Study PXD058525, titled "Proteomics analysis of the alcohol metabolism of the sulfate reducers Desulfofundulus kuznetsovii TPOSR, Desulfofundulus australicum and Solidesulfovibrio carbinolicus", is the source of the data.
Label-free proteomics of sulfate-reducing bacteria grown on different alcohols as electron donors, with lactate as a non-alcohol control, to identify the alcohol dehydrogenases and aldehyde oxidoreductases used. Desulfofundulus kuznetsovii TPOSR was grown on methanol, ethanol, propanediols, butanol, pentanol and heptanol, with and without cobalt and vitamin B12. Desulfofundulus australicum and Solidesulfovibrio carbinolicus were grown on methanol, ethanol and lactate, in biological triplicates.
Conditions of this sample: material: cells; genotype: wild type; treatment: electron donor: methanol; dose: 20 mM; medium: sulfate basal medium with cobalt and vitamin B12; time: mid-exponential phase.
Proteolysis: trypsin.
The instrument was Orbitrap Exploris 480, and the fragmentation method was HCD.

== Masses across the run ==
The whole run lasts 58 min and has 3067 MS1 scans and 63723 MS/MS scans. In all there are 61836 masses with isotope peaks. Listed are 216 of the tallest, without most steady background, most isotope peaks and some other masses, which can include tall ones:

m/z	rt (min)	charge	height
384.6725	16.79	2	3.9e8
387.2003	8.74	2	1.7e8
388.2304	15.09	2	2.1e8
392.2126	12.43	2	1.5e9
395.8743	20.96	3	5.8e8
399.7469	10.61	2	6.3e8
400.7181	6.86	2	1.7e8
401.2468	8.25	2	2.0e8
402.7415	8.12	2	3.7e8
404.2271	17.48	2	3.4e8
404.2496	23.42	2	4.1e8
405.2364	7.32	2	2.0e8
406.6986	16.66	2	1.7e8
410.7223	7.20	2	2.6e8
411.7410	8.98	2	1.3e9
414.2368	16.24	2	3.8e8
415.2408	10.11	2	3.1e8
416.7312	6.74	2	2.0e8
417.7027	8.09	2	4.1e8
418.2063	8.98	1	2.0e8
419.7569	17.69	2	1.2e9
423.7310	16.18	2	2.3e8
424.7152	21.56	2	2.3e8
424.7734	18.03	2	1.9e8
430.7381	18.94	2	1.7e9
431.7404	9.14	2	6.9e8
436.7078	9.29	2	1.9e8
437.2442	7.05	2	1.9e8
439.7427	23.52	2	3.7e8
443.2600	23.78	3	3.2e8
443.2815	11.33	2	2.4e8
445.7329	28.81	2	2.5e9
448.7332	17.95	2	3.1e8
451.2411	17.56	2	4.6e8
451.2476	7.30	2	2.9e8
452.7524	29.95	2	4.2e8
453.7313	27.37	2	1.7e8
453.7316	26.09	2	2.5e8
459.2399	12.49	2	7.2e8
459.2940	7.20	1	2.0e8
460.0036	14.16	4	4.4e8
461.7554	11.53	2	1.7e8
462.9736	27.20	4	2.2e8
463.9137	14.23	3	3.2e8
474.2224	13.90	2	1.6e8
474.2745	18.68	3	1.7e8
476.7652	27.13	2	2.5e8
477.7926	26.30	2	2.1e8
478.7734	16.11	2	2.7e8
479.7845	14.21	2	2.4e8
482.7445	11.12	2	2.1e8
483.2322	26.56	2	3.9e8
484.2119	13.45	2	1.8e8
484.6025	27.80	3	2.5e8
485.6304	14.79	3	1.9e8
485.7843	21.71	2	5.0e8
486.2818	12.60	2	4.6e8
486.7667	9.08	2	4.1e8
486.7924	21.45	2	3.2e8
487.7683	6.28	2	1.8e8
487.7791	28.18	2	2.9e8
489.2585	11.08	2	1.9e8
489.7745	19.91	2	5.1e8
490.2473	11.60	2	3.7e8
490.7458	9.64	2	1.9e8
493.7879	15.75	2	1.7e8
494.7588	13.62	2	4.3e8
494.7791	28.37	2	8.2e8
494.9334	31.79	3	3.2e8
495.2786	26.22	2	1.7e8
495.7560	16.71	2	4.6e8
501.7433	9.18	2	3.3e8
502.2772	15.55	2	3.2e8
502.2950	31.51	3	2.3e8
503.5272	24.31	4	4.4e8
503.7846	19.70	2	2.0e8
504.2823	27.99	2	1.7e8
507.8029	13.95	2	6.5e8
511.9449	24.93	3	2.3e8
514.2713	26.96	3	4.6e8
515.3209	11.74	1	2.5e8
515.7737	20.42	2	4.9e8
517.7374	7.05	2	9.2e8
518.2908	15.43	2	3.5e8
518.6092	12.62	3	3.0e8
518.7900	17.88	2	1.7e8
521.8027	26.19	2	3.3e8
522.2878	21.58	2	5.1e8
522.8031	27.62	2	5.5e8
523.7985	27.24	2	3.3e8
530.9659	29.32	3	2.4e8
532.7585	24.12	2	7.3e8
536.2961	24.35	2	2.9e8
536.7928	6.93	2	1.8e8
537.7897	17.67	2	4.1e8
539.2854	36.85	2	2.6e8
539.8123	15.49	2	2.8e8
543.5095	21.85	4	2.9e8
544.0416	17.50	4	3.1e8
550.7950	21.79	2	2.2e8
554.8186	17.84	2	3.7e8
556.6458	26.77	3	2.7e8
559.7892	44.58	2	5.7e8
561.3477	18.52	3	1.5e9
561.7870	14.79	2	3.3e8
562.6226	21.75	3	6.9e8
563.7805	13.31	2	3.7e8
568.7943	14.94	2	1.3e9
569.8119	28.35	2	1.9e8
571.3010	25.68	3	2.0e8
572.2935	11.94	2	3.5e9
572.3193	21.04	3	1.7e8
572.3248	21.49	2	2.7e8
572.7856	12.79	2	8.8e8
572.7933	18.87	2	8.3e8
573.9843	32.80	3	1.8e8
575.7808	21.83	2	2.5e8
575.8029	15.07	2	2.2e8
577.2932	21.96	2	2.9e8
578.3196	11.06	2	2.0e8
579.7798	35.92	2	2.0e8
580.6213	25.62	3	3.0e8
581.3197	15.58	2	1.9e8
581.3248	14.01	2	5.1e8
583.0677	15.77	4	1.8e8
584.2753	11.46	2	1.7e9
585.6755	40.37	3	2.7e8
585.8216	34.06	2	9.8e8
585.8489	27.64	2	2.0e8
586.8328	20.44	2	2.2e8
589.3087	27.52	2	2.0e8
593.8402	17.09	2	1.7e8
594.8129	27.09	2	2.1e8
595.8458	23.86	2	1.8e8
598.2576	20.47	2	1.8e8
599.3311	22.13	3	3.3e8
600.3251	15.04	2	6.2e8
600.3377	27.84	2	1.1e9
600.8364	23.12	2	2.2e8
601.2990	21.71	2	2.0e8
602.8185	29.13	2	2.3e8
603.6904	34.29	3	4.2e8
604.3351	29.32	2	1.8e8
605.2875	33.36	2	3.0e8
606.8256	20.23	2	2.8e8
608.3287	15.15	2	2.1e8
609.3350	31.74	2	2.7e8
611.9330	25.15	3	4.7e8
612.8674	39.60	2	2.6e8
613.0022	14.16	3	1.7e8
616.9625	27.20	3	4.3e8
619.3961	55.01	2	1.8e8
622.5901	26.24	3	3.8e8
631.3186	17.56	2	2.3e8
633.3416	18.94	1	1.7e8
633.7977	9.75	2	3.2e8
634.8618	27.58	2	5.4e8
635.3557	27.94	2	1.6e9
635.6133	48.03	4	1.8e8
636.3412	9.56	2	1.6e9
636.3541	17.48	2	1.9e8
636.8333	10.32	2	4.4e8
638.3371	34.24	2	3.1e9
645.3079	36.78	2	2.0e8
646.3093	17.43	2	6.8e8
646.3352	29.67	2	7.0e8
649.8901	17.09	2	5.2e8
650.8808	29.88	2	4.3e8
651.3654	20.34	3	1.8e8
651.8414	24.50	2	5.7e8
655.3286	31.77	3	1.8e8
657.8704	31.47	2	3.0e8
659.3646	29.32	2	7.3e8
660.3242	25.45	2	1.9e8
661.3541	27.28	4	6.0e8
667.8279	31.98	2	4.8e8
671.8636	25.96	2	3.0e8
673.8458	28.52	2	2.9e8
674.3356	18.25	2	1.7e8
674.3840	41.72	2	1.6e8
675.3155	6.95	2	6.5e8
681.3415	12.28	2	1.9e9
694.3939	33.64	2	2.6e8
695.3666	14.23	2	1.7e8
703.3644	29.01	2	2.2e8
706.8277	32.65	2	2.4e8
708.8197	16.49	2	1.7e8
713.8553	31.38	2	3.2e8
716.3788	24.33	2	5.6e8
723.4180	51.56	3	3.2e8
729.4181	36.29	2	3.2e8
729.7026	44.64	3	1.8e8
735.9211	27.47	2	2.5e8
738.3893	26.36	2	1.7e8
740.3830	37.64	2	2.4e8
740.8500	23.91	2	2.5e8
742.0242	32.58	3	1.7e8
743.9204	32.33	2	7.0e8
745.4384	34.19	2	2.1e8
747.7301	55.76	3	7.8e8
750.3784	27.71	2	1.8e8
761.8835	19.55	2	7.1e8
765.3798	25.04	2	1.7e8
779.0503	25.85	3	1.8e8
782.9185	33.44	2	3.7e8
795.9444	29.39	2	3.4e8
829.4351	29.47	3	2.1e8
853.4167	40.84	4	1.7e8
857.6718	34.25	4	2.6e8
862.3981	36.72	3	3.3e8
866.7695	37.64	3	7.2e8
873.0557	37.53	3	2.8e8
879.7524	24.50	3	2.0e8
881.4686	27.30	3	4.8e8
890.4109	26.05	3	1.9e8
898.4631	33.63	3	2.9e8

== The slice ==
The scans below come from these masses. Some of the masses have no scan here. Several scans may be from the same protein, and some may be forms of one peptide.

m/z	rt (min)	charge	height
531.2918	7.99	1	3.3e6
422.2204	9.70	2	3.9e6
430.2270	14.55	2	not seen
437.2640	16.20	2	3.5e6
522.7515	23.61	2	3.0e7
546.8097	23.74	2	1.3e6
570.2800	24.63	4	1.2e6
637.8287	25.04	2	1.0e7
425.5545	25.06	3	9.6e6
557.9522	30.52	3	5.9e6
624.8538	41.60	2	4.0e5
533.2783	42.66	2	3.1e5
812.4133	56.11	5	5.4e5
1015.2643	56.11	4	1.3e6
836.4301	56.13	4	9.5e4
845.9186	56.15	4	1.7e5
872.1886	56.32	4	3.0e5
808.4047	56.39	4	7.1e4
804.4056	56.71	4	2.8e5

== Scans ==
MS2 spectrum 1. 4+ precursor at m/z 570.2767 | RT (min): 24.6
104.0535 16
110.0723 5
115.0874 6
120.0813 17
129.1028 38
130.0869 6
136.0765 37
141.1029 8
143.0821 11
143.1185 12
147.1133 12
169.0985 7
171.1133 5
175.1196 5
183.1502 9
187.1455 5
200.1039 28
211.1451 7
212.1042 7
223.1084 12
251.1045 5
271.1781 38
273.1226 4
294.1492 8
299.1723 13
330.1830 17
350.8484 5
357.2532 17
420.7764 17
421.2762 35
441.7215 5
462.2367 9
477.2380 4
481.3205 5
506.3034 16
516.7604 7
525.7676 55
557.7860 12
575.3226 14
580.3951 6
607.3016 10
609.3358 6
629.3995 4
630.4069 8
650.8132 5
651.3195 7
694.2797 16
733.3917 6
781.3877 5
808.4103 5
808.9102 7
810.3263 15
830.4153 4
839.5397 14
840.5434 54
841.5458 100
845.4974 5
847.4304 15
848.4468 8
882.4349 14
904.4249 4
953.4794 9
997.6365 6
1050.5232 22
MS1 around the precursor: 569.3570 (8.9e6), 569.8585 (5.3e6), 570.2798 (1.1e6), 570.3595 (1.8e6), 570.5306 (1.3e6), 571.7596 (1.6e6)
Putative peptide: KFEGITGNMSYPATGDHDPIK, probability 0.99
Protein: Branched-chain amino acid ABC transporter substrate-binding protein (C3Y92_15025, A0A4P6HST2, Solidesulfovibrio carbinolicus)
Peaks accounted for: 525.7676 [y10++]; 129.1028 [y1-H2O]; 136.0765 [immonium Y]; 1050.5232 [y10]; 120.0813 [immonium F]; 357.2532 [y3]; 104.0535 [immonium M]; 847.4304 [b8]; 575.3226 [b5]; 882.4349 [y8]; 147.1133 [y1]; 223.1084 [b4-NH3++]; 607.3016 [y11++]; 953.4794 [y9]; 462.2367 [b4]; 516.7604 [y10-H2O++]; 651.3195 [y12++ 13C]; 733.3917 [b7]; 130.0869 [y1-NH3]; 609.3358 [y5]; 350.8484 [y10+++]; 441.7215 [y8++]; 650.8132 [y12++]; 781.3877 [y7]; 110.0723 [immonium H]; 830.4153 [b8-NH3]; 477.2380 [y9++]; 273.1226 [int. TGN]
Apparently also in the isolation window: AAGVPIVVAVNK/2 at m/z 569.36, with 143.0821 [b2]; 200.1039 [b3]; 299.1723 [b4]; 629.3995 [y6]; 839.5397 [y8]

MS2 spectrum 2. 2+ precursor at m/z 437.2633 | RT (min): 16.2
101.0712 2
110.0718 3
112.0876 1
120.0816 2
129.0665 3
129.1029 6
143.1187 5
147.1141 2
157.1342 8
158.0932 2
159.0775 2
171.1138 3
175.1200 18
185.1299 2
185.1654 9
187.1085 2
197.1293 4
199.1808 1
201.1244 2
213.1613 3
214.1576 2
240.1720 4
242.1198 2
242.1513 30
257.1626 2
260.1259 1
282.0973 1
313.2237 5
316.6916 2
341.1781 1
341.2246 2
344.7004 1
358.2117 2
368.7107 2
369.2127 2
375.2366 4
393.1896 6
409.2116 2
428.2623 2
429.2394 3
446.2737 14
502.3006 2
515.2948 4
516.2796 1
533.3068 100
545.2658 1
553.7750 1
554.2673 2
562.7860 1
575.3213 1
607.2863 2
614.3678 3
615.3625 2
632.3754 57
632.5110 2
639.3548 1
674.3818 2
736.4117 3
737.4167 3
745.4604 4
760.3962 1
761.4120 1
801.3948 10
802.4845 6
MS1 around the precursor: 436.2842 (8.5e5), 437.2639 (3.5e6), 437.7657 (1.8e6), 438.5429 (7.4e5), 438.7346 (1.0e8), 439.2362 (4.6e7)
Putative peptide: AGLVSATVR, probability 0.99
Protein: Lactate utilization protein (C3Y92_09485, A0A4P6HJX9, Solidesulfovibrio carbinolicus)
Peaks accounted for: 533.3068 [y5]; 632.3754 [y6]; 242.1513 [b3]; 175.1200 [y1]; 446.2737 [y4]; 185.1654 [int. LV-CO]; 802.4845 [y8]; 143.1187 [int. GL-CO]; 375.2366 [y3]; 745.4604 [y7]; 515.2948 [y5-H2O]; 213.1613 [int. LV]; 171.1138 [int. GL]; 129.0665 [b2]; 614.3678 [y6-H2O]; 358.2117 [y3-NH3]; 187.1085 [int. VS]; 158.0932 [y1-NH3]; 257.1626 [y2-NH3]; 101.0712 [a2]; 201.1244 [int. TV]; 214.1576 [a3]; 428.2623 [precursor-H2O++]; 159.0775 [int. SA]; 316.6916 [y6++]; 112.0876 [immonium R-NH3]; 516.2796 [y5-NH3]; 260.1259 [int. SAT]

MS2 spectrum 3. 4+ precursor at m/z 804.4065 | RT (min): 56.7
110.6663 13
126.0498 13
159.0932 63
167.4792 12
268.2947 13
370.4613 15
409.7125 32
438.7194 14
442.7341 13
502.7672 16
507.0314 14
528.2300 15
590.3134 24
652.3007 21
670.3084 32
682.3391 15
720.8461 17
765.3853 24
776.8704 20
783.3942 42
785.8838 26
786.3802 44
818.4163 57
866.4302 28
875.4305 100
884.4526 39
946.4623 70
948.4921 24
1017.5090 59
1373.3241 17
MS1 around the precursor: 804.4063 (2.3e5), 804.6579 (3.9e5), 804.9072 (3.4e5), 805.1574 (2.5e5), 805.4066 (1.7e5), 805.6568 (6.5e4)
Putative peptide: TPDDVAALTWDSANLMLAALQAAGPMSGDLAK, probability 0.90
Protein: Branched-chain amino acid ABC transporter substrate-binding protein (C3Y92_15025, A0A4P6HST2, Solidesulfovibrio carbinolicus)
Peaks accounted for: 875.4305 [y9]; 946.4623 [y10]; 159.0932 [immonium W]; 1017.5090 [y11]; 818.4163 [y8]; 783.3942 [b8]; 884.4526 [b9]; 409.7125 [y8++]; 670.3084 [b7]; 866.4302 [b9-H2O]; 590.3134 [y6]; 765.3853 [b8-H2O]; 652.3007 [b7-H2O]; 528.2300 [b5]

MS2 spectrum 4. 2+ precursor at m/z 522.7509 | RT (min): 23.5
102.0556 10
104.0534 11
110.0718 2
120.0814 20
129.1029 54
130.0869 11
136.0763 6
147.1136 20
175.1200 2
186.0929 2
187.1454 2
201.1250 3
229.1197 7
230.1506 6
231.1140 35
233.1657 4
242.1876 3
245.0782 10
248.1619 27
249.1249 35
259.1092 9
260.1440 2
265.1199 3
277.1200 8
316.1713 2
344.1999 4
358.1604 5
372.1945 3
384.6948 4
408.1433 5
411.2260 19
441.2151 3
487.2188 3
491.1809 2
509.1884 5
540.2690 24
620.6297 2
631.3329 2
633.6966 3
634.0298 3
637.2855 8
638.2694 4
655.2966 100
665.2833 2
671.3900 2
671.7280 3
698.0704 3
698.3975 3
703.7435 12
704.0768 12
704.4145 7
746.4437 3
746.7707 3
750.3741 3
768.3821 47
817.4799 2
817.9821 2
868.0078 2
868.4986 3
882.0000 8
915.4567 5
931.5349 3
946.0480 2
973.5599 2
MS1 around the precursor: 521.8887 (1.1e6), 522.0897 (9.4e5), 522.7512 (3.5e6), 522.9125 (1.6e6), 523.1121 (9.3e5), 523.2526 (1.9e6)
Putative peptide: EFIDEYTK, probability 0.99
Protein: Branched-chain amino acid ABC transporter substrate-binding protein (C3Y92_15025, A0A4P6HST2, Solidesulfovibrio carbinolicus)
Peaks accounted for: 655.2966 [y5]; 129.1029 [y1-H2O]; 768.3821 [y6]; 249.1249 [a2]; 248.1619 [y2]; 540.2690 [y4]; 120.0814 [immonium F]; 147.1136 [y1]; 411.2260 [y3]; 130.0869 [y1-NH3]; 102.0556 [a1]; 245.0782 [int. DE]; 259.1092 [b2-H2O]; 277.1200 [b2]; 637.2855 [y5-H2O]; 229.1197 [int. ID]; 136.0763 [immonium Y]; 230.1506 [y2-H2O]; 358.1604 [int. IDE]; 408.1433 [int. DEY]; 915.4567 [y7]; 509.1884 [int. DEYT]; 638.2694 [y5-NH3]; 384.6948 [y6++]; 487.2188 [b4-H2O]; 201.1250 [int. ID-CO]; 372.1945 [b3-H2O]; 750.3741 [y6-H2O]; 265.1199 [int. YT]

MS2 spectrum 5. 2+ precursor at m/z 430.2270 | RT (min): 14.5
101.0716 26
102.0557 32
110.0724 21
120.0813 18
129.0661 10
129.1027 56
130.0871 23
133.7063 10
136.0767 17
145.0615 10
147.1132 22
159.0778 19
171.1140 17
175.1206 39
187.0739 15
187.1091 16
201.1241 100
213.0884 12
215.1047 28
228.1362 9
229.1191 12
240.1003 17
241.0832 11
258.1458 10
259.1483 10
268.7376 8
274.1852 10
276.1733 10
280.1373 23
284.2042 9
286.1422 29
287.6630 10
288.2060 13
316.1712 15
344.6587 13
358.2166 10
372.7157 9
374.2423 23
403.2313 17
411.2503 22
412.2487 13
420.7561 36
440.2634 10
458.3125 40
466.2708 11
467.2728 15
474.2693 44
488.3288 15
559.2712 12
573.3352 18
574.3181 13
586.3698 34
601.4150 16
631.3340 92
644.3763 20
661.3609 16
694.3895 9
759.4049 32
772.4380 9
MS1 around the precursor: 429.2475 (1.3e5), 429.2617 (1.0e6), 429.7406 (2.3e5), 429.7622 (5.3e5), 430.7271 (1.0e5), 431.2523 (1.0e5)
Putative peptide: DLGYHVR, probability 0.90
Protein: Methyltransferase type 11 (C3Y92_09175, A0A4P6HKD7, Solidesulfovibrio carbinolicus)
Peaks accounted for: 201.1241 [a2]; 631.3340 [y5]; 175.1206 [y1]; 286.1422 [b3]; 411.2503 [y3]; 110.0724 [immonium H]; 136.0767 [immonium Y]; 316.1712 [y5++]; 574.3181 [y4]; 229.1191 [b2]; 258.1458 [a3]; 274.1852 [y2]; 287.6630 [y4++]; 372.7157 [y6++]

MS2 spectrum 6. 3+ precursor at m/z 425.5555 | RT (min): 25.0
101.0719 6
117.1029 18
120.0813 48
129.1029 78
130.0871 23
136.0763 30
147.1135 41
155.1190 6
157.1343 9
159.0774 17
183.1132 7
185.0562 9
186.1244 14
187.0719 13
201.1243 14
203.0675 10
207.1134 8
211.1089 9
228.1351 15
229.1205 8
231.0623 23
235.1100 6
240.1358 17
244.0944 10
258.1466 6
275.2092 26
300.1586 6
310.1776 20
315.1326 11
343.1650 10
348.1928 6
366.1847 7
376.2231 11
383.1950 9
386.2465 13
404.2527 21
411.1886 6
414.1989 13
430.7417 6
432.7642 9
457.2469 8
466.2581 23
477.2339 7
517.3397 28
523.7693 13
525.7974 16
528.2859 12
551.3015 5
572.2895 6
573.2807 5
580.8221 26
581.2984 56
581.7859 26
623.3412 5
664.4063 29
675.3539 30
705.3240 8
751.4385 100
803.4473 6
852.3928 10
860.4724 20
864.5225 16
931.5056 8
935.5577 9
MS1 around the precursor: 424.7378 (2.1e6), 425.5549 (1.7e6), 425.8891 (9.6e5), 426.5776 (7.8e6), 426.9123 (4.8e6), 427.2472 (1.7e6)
Putative peptide: IDDAGKFAFYK, probability 0.99
Protein: Branched-chain amino acid ABC transporter substrate-binding protein (C3Y92_15025, A0A4P6HST2, Solidesulfovibrio carbinolicus)
Peaks accounted for: 129.1029 [y1-H2O]; 120.0813 [immonium F]; 147.1135 [y1]; 136.0763 [immonium Y]; 675.3539 [y5]; 130.0871 [y1-NH3]; 466.2581 [y8++]; 310.1776 [y2]; 860.4724 [y7]; 201.1243 [a2]; 523.7693 [y9++]; 528.2859 [y4]; 244.0944 [int. DAG]; 211.1089 [b2-H2O]; 931.5056 [y8]; 457.2469 [y3]; 229.1205 [b2]; 366.1847 [int. FAF]; 430.7417 [y7++]; 803.4473 [y6]

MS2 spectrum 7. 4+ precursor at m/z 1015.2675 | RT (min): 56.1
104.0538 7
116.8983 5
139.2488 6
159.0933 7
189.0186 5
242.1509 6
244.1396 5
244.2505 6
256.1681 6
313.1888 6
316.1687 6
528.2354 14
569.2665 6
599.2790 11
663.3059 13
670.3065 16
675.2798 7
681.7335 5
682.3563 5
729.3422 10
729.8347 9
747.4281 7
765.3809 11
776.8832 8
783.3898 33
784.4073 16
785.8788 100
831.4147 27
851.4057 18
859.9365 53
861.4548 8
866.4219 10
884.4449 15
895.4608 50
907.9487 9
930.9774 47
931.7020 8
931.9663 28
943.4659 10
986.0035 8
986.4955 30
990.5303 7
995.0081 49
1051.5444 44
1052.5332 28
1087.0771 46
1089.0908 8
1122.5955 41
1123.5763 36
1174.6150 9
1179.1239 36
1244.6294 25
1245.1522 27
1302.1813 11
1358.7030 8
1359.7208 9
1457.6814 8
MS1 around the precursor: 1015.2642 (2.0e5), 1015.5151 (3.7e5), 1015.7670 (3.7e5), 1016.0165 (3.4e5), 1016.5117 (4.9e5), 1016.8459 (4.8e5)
Relative to scan 3, this peptide measures about 843.44 Da heavier. Shared peaks include scan 3's b5, b7, b8 and b9.
Putative peptide: TPDDVAALTWDSANLMLAALQAAGPMSGDLAKDREALMK, probability 0.90
Protein: Branched-chain amino acid ABC transporter substrate-binding protein (C3Y92_15025, A0A4P6HST2, Solidesulfovibrio carbinolicus)
Peaks accounted for: 859.9365 [y16++]; 895.4608 [y17++]; 995.0081 [y19++]; 930.9774 [y18++]; 1087.0771 [y21++]; 1051.5444 [y20++]; 1122.5955 [y22++]; 1179.1239 [y23++]; 783.3898 [b8]; 986.4955 [y19-NH3++]; 1052.5332 [b10-H2O]; 831.4147 [y15++]; 1244.6294 [y24++]; 851.4057 [y16-NH3++]; 670.3065 [b7]; 884.4449 [b9]; 528.2354 [b5]; 599.2790 [b6]; 765.3809 [b8-H2O]; 866.4219 [b9-H2O]; 1457.6814 [b14]; 986.0035 [y19-H2O++]; 990.5303 [y8]; 104.0538 [immonium M]; 747.4281 [y6]; 159.0933 [immonium W]; 242.1509 [int. LQ]; 256.1681 [int. AAL]; 313.1888 [int. ALQ]

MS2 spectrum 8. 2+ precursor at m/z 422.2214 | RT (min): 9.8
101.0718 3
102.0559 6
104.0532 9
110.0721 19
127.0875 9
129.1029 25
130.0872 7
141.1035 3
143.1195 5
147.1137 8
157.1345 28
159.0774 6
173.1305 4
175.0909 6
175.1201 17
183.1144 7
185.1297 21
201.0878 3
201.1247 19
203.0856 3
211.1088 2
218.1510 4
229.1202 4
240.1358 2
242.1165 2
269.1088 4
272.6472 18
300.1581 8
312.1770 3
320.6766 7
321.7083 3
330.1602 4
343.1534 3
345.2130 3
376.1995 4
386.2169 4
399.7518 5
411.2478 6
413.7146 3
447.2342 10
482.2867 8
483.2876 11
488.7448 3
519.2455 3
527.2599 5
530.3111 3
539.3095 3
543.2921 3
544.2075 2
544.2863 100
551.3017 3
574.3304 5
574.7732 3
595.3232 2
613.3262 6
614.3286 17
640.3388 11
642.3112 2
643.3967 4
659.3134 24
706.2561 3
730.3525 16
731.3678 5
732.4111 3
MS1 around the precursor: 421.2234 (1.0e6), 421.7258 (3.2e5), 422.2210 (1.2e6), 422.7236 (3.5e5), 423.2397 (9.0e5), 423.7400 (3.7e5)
Putative peptide: LADPANSR, probability 0.99
Protein: Sodium/proton antiporter NhaB (C3Y92_03235, A0A4P6HH51, Solidesulfovibrio carbinolicus)
Peaks accounted for: 544.2863 [y5]; 157.1345 [a2]; 659.3134 [y6]; 185.1297 [b2]; 272.6472 [y5++]; 175.1201 [y1]; 730.3525 [y7]; 447.2342 [y4]; 300.1581 [b3]; 527.2599 [y5-NH3]; 330.1602 [y6++]; 376.1995 [y3]

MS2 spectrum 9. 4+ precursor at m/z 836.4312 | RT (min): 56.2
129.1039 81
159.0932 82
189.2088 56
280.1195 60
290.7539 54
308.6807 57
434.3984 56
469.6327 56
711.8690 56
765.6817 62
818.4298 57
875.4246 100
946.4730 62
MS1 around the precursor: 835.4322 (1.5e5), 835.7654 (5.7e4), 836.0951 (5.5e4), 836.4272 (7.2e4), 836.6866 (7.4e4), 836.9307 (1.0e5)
Putative peptide: KTPDDVAALTWDSANLMLAALQAAGPMSGDLAK, probability 0.60
Protein: Branched-chain amino acid ABC transporter substrate-binding protein (C3Y92_15025, A0A4P6HST2, Solidesulfovibrio carbinolicus), if the peptide is right
Peaks accounted for: 875.4246 [y9]; 159.0932 [immonium W]; 129.1039 [y1-H2O]; 946.4730 [y10]

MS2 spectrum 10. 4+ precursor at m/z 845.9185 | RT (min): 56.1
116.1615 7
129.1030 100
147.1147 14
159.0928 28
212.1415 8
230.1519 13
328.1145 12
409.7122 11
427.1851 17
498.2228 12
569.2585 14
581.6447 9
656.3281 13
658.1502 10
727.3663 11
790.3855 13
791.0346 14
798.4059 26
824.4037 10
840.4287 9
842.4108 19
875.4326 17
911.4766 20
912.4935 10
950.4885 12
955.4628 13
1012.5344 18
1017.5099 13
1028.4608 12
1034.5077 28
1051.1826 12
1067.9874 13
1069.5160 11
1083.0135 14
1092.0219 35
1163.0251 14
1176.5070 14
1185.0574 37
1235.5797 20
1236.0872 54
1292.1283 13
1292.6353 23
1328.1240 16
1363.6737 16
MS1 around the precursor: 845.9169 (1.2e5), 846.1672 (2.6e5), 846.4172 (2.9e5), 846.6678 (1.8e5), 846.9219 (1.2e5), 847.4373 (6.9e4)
Putative peptide: no reliable match

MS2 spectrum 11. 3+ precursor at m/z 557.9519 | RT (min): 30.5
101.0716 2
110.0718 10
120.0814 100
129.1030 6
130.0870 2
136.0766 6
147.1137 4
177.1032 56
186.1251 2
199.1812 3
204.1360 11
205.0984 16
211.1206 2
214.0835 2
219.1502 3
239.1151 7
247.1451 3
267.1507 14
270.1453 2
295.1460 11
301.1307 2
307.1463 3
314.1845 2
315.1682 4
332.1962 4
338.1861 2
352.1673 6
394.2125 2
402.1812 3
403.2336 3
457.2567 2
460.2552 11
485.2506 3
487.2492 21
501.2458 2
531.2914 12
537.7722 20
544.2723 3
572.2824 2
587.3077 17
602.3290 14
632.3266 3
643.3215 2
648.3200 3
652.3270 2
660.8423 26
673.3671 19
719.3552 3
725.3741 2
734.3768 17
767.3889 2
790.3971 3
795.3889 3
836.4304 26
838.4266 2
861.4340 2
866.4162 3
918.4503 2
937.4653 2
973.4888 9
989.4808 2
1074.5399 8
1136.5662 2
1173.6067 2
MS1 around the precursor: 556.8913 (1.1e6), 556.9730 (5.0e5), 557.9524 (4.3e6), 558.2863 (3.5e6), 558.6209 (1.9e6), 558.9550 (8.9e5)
Putative peptide: GFFFVTHYAAAGAQGK, probability 0.99
Protein: Branched-chain amino acid ABC transporter substrate-binding protein (C3Y92_15025, A0A4P6HST2, Solidesulfovibrio carbinolicus)
Peaks accounted for: 120.0814 [immonium F]; 177.1032 [a2]; 660.8423 [y13++]; 836.4304 [y9]; 487.2492 [y10++]; 537.7722 [y11++]; 673.3671 [y8]; 734.3768 [y14++]; 587.3077 [y12++]; 205.0984 [b2]; 267.1507 [int. FF-CO]; 602.3290 [y7]; 531.2914 [y6]; 460.2552 [y5]; 204.1360 [y2]; 295.1460 [int. FF]; 110.0718 [immonium H]; 973.4888 [y10]; 1074.5399 [y11]; 239.1151 [int. TH]; 129.1030 [y1-H2O]; 352.1673 [b3]; 136.0766 [immonium Y]; 332.1962 [y3]; 315.1682 [y3-NH3]; 147.1137 [y1]; 403.2336 [y4]; 219.1502 [int. FV-CO]; 485.2506 [int. FVTH]; 402.1812 [int. THY]; 247.1451 [int. FV]; 301.1307 [int. HY]; 338.1861 [int. VTH]; 186.1251 [y2-H2O]; 101.0716 [immonium Q]; 314.1845 [y3-H2O]; 652.3270 [y13-NH3++]; 130.0870 [y1-NH3]; 501.2458 [int. VTHY]; 1173.6067 [y12]; 394.2125 [int. FFV]; 725.3741 [y14-H2O++]; 211.1206 [int. TH-CO]

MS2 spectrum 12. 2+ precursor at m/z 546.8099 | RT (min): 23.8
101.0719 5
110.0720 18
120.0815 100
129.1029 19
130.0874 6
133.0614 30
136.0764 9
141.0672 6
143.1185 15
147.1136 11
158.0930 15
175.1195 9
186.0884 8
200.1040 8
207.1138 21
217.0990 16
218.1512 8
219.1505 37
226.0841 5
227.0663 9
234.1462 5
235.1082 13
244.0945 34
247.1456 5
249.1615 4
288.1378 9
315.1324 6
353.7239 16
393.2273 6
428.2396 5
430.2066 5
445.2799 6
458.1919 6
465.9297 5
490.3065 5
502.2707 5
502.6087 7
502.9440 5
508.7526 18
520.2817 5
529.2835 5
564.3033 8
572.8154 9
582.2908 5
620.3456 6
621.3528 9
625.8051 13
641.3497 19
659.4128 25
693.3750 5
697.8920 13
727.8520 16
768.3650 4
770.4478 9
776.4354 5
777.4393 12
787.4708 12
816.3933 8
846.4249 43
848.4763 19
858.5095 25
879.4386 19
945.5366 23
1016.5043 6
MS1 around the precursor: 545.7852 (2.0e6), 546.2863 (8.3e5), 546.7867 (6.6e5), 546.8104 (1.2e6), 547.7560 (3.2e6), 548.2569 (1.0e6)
Putative peptide: FSAQLTNIAK, probability 0.99
Protein: Branched-chain amino acid ABC transporter substrate-binding protein (C3Y92_15025, A0A4P6HST2, Solidesulfovibrio carbinolicus)
Peaks accounted for: 120.0815 [immonium F]; 659.4128 [y6]; 858.5095 [y8]; 945.5366 [y9]; 207.1138 [a2]; 129.1029 [y1-H2O]; 217.0990 [b2-H2O]; 235.1082 [b2]; 787.4708 [y7]; 147.1136 [y1]; 770.4478 [y7-NH3]; 288.1378 [b3-H2O]; 218.1512 [y2]; 445.2799 [y4]; 130.0874 [y1-NH3]; 529.2835 [b5-H2O]; 101.0719 [immonium Q]

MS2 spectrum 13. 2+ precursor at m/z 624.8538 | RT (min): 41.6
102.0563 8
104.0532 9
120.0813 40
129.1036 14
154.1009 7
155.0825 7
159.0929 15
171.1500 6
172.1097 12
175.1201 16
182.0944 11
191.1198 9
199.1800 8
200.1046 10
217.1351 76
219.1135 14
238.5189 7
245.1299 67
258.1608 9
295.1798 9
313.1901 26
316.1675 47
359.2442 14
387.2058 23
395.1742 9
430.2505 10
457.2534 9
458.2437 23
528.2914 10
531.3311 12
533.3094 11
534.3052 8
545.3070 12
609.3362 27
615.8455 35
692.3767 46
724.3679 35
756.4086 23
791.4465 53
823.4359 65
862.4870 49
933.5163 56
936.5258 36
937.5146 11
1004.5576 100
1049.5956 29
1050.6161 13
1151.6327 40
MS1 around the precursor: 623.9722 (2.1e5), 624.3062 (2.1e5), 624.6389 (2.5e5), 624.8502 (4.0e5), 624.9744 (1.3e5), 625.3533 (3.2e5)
Putative peptide: QALIVDFLSSR, probability 0.99
Protein: Methyltransferase type 11 (C3Y92_09175, A0A4P6HKD7, Solidesulfovibrio carbinolicus)
Peaks accounted for: 245.1299 [y2-NH3]; 823.4359 [y7]; 120.0813 [immonium F]; 936.5258 [y8]; 615.8455 [precursor-H2O++]; 724.3679 [y6]; 1049.5956 [y9]; 609.3362 [y5]; 313.1901 [b3]; 175.1201 [y1]; 172.1097 [a2]; 182.0944 [b2-H2O]; 200.1046 [b2]; 295.1798 [b3-H2O]
Apparently also in the isolation window: PFAAAVFADLAR/2 at m/z 624.85, with 316.1675 [b3]; 359.2442 [y3]; 387.2058 [b4]; 458.2437 [b5]; 545.3070 [y5]; 692.3767 [y6]; 791.4465 [y7]; 862.4870 [y8]; 933.5163 [y9]; 1004.5576 [y10]; 1151.6327 [y11]

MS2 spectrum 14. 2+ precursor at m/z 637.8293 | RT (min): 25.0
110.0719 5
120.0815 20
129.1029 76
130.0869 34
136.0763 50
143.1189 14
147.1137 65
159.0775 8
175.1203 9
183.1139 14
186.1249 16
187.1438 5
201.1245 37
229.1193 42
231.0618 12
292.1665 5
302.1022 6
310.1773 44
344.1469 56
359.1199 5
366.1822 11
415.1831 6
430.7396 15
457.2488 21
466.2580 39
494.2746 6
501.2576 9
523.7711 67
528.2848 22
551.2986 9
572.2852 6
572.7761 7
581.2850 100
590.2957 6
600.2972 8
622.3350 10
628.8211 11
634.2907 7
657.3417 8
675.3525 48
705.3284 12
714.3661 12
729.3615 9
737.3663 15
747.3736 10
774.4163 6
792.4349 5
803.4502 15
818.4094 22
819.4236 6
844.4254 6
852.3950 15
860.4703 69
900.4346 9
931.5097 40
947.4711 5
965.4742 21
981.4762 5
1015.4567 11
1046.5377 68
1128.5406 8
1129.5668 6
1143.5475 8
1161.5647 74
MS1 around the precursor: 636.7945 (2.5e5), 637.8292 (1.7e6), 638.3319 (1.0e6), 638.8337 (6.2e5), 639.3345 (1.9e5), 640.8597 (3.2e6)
Same neutral mass as scan 6, at another charge and at about the same time. The peaks in common include scan 6's y4, y5, y6, y7, y7++, y8, y8++ and y9++.
Putative peptide: IDDAGKFAFYK, probability 0.99
Protein: Branched-chain amino acid ABC transporter substrate-binding protein (C3Y92_15025, A0A4P6HST2, Solidesulfovibrio carbinolicus)
Peaks accounted for: 581.2850 [y10++]; 129.1029 [y1-H2O]; 1161.5647 [y10]; 860.4703 [y7]; 1046.5377 [y9]; 523.7711 [y9++]; 147.1137 [y1]; 344.1469 [b3]; 136.0763 [immonium Y]; 675.3525 [y5]; 310.1773 [y2]; 229.1193 [b2]; 931.5097 [y8]; 466.2580 [y8++]; 201.1245 [a2]; 130.0869 [y1-NH3]; 528.2848 [y4]; 818.4094 [b8]; 965.4742 [b9]; 457.2488 [y3]; 120.0815 [immonium F]; 186.1249 [int. GK]; 803.4502 [y6]; 430.7396 [y7++]; 231.0618 [int. DD]; 366.1822 [int. FAF]; 628.8211 [precursor-H2O++]; 747.3736 [b7]; 729.3615 [b7-H2O]; 600.2972 [b6]; 1128.5406 [b10]; 1143.5475 [y10-H2O]; 572.7761 [y10-NH3++]; 302.1022 [int. DDA]; 572.2852 [y10-H2O++]; 415.1831 [b4]; 947.4711 [b9-H2O]; 292.1665 [y2-H2O]; 359.1199 [int. DDAG]

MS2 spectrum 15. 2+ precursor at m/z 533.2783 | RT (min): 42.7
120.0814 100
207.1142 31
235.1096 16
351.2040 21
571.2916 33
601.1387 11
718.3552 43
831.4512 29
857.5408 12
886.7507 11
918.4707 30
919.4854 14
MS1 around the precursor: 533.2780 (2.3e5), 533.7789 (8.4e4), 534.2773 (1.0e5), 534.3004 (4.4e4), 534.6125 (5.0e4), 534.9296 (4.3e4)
Putative peptide: FSLFGYGFK, probability 0.99
Protein: Sodium/proton antiporter NhaB (C3Y92_03235, A0A4P6HH51, Solidesulfovibrio carbinolicus)
Peaks accounted for: 120.0814 [immonium F]; 718.3552 [y6]; 571.2916 [y5]; 207.1142 [a2]; 918.4707 [y8]; 831.4512 [y7]; 351.2040 [y3]; 235.1096 [b2]

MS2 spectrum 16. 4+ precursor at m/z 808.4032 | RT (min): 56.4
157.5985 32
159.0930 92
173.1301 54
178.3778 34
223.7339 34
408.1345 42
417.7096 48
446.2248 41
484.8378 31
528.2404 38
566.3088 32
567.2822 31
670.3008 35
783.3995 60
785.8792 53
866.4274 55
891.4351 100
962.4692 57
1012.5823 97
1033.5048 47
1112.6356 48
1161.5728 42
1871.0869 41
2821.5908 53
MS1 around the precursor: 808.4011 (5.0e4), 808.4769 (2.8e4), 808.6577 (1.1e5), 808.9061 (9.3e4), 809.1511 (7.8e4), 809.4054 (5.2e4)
Compared with scan 3, the neutral mass is about 15.99 Da heavier. Shared peaks include that scan's b5, b7 and b8. Moved by the same mass, divided by the ion's charge: scan 3's y8++ to 417.7096, y9 to 891.4351, y10 to 962.4692, y11 to 1033.5048.
Putative peptide: TPDDVAALTWDSANLMLAALQAAGPM(+15.99)SGDLAK, probability 0.90
Protein: Branched-chain amino acid ABC transporter substrate-binding protein (C3Y92_15025, A0A4P6HST2, Solidesulfovibrio carbinolicus)
Peaks accounted for: 891.4351 [y9]; 159.0930 [immonium W]; 783.3995 [b8]; 962.4692 [y10]; 866.4274 [b9-H2O]; 417.7096 [y8++]; 1033.5048 [y11]; 1161.5728 [y12]; 446.2248 [y9++]; 528.2404 [b5]; 670.3008 [b7]

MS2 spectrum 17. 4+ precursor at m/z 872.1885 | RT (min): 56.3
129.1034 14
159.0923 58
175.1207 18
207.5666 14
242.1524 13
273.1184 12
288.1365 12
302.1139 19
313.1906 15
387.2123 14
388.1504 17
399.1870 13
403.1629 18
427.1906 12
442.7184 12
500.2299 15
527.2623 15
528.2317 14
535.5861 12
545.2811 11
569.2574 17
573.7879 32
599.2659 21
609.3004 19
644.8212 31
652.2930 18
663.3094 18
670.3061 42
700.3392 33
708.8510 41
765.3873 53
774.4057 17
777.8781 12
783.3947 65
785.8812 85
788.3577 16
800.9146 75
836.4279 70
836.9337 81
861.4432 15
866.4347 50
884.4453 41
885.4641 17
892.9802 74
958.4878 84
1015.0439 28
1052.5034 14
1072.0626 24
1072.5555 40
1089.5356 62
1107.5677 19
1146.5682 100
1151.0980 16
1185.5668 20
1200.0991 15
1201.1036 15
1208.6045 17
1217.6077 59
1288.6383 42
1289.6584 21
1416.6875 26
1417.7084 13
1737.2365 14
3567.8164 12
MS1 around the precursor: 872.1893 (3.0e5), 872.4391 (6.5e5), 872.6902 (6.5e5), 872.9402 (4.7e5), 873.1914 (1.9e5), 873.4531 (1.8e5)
Compared with scan 3, the neutral mass is about 271.13 Da heavier. Recurring here: that scan's b5, b7, b8 and b9. Moved by the same mass, divided by the ion's charge: scan 3's y6 to 861.4432 (y8 here), y8 to 1089.5356 (y10 here), y8++ to 545.2811 (y10++ here), y9 to 1146.5682 (y11 here), y10 to 1217.6077 (y12 here).
Putative peptide: TPDDVAALTWDSANLMLAALQAAGPMSGDLAKDR, probability 0.98
Protein: Branched-chain amino acid ABC transporter substrate-binding protein (C3Y92_15025, A0A4P6HST2, Solidesulfovibrio carbinolicus)
Peaks accounted for: 1146.5682 [y11]; 958.4878 [y19++]; 836.9337 [y17++ 13C]; 800.9146 [y16++]; 892.9802 [y18++]; 836.4279 [y17++]; 783.3947 [b8]; 1089.5356 [y10]; 1217.6077 [y12]; 159.0923 [immonium W]; 765.3873 [y15++]; 866.4347 [b9-H2O]; 670.3061 [b7]; 1288.6383 [y13]; 708.8510 [y14++]; 884.4453 [b9]; 1072.5555 [y21++ 13C]; 700.3392 [y14-NH3++]; 573.7879 [y11++]; 644.8212 [y13++]; 1015.0439 [y20++]; 1416.6875 [y14]; 1072.0626 [y21++]; 599.2659 [b6]; 1107.5677 [y22++]; 302.1139 [int. WD]; 609.3004 [y12++]; 175.1207 [y1]; 403.1629 [int. TWD]; 652.2930 [b7-H2O]; 569.2574 [int. PDDVAA]; 774.4057 [y7]; 1208.6045 [y24++]; 388.1504 [int. DSAN]; 1151.0980 [y23++]; 861.4432 [y8]; 313.1906 [int. ALQ]; 1200.0991 [y24-NH3++]; 528.2317 [b5]; 1052.5034 [b10-H2O]; 242.1524 [int. LQ]; 288.1365 [int. TW]; 273.1184 [y2-NH3]; 545.2811 [y10++]

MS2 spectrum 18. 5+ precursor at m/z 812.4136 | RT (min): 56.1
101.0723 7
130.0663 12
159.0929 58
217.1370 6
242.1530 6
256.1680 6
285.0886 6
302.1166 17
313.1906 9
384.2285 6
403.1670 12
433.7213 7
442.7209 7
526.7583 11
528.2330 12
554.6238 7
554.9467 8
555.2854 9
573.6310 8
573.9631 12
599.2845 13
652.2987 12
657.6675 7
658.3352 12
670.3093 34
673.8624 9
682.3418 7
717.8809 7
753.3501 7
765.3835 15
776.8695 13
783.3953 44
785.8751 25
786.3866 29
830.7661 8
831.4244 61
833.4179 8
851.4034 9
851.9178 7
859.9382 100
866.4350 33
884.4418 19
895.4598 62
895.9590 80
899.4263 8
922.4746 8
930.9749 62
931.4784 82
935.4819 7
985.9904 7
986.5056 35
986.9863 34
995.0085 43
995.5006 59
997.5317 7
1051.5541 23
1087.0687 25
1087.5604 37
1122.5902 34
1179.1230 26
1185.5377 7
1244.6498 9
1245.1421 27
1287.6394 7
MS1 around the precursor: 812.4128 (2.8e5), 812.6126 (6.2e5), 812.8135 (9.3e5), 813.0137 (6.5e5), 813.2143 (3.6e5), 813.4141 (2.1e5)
Same neutral mass as scan 7, in a different charge state and at about the same time. Shared peaks include scan 7's y17++, y18++, y19++, y20++, y21++, y22++, y23++ and y24++.
Putative peptide: TPDDVAALTWDSANLMLAALQAAGPMSGDLAKDREALMK, probability 0.90
Protein: Branched-chain amino acid ABC transporter substrate-binding protein (C3Y92_15025, A0A4P6HST2, Solidesulfovibrio carbinolicus)
Peaks accounted for: 859.9382 [y16++]; 931.4784 [y18++ 13C]; 895.9590 [y17++ 13C]; 895.4598 [y17++]; 930.9749 [y18++]; 831.4244 [y15++]; 159.0929 [immonium W]; 783.3953 [b8]; 995.0085 [y19++]; 986.5056 [y19-NH3++]; 1122.5902 [y22++]; 670.3093 [b7]; 866.4350 [b9-H2O]; 1179.1230 [y23++]; 1087.0687 [y21++]; 1051.5541 [y20++]; 884.4418 [b9]; 302.1166 [int. WD]; 765.3835 [b8-H2O]; 403.1670 [int. TWD]; 528.2330 [b5]; 573.9631 [y16+++ 13C]; 652.2987 [b7-H2O]; 1244.6498 [y24++]; 313.1906 [int. ALQ]; 673.8624 [y12++]; 573.6310 [y16+++]; 922.4746 [y18-NH3++]; 985.9904 [y19-H2O++]; 554.6238 [y15+++]; 1185.5377 [b11]; 101.0723 [immonium Q]; 242.1530 [int. LQ]; 256.1680 [int. AAL]; 384.2285 [int. AALQ]

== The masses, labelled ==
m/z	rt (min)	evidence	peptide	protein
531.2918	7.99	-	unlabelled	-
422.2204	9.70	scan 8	LADPANSR	Sodium/proton antiporter NhaB (A0A4P6HH51)
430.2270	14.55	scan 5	DLGYHVR	Methyltransferase type 11 (A0A4P6HKD7)
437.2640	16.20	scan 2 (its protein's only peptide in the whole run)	AGLVSATVR	Lactate utilization protein (A0A4P6HJX9) (rests on one peptide)
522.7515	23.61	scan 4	EFIDEYTK	Branched-chain amino acid ABC transporter substrate-binding protein (A0A4P6HST2)
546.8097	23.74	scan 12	FSAQLTNIAK	Branched-chain amino acid ABC transporter substrate-binding protein (A0A4P6HST2)
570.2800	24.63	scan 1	KFEGITGNMSYPATGDHDPIK	Branched-chain amino acid ABC transporter substrate-binding protein (A0A4P6HST2)
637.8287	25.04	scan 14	IDDAGKFAFYK	Branched-chain amino acid ABC transporter substrate-binding protein (A0A4P6HST2)
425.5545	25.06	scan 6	IDDAGKFAFYK	Branched-chain amino acid ABC transporter substrate-binding protein (A0A4P6HST2)
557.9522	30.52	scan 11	GFFFVTHYAAAGAQGK	Branched-chain amino acid ABC transporter substrate-binding protein (A0A4P6HST2)
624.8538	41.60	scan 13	QALIVDFLSSR	Methyltransferase type 11 (A0A4P6HKD7)
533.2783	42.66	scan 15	FSLFGYGFK	Sodium/proton antiporter NhaB (A0A4P6HH51)
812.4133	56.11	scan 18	TPDDVAALTWDSANLMLAALQAAGPMSGDLAKDREALMK	Branched-chain amino acid ABC transporter substrate-binding protein (A0A4P6HST2)
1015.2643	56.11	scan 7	TPDDVAALTWDSANLMLAALQAAGPMSGDLAKDREALMK	Branched-chain amino acid ABC transporter substrate-binding protein (A0A4P6HST2)
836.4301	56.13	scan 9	KTPDDVAALTWDSANLMLAALQAAGPMSGDLAK (uncertain)	Branched-chain amino acid ABC transporter substrate-binding protein (A0A4P6HST2), if the peptide is right
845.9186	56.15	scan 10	unlabelled	-
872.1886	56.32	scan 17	TPDDVAALTWDSANLMLAALQAAGPMSGDLAKDR	Branched-chain amino acid ABC transporter substrate-binding protein (A0A4P6HST2)
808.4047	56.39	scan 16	TPDDVAALTWDSANLMLAALQAAGPM(+15.99)SGDLAK	Branched-chain amino acid ABC transporter substrate-binding protein (A0A4P6HST2)
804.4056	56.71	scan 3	TPDDVAALTWDSANLMLAALQAAGPMSGDLAK	Branched-chain amino acid ABC transporter substrate-binding protein (A0A4P6HST2)

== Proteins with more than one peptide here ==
- Scans 1, 3, 4, 6, 7, 11, 12, 14, 16, 17 and 18: 8 peptides of Branched-chain amino acid ABC transporter substrate-binding protein (C3Y92_15025, A0A4P6HST2, Solidesulfovibrio carbinolicus). These scans cover residues 211-220, 272-287, 290-297, 302-340, 347-367 and 374-384 of its 388 residues. Scan 9 may belong here too.
- Scans 5 and 13: 2 peptides of Methyltransferase type 11 (C3Y92_09175, A0A4P6HKD7, Solidesulfovibrio carbinolicus). These scans cover residues 22-28 and 157-167 of its 219 residues.
- Scans 8 and 15: 2 peptides of Sodium/proton antiporter NhaB (C3Y92_03235, A0A4P6HH51, Solidesulfovibrio carbinolicus). These scans cover residues 262-270 and 440-447 of its 536 residues.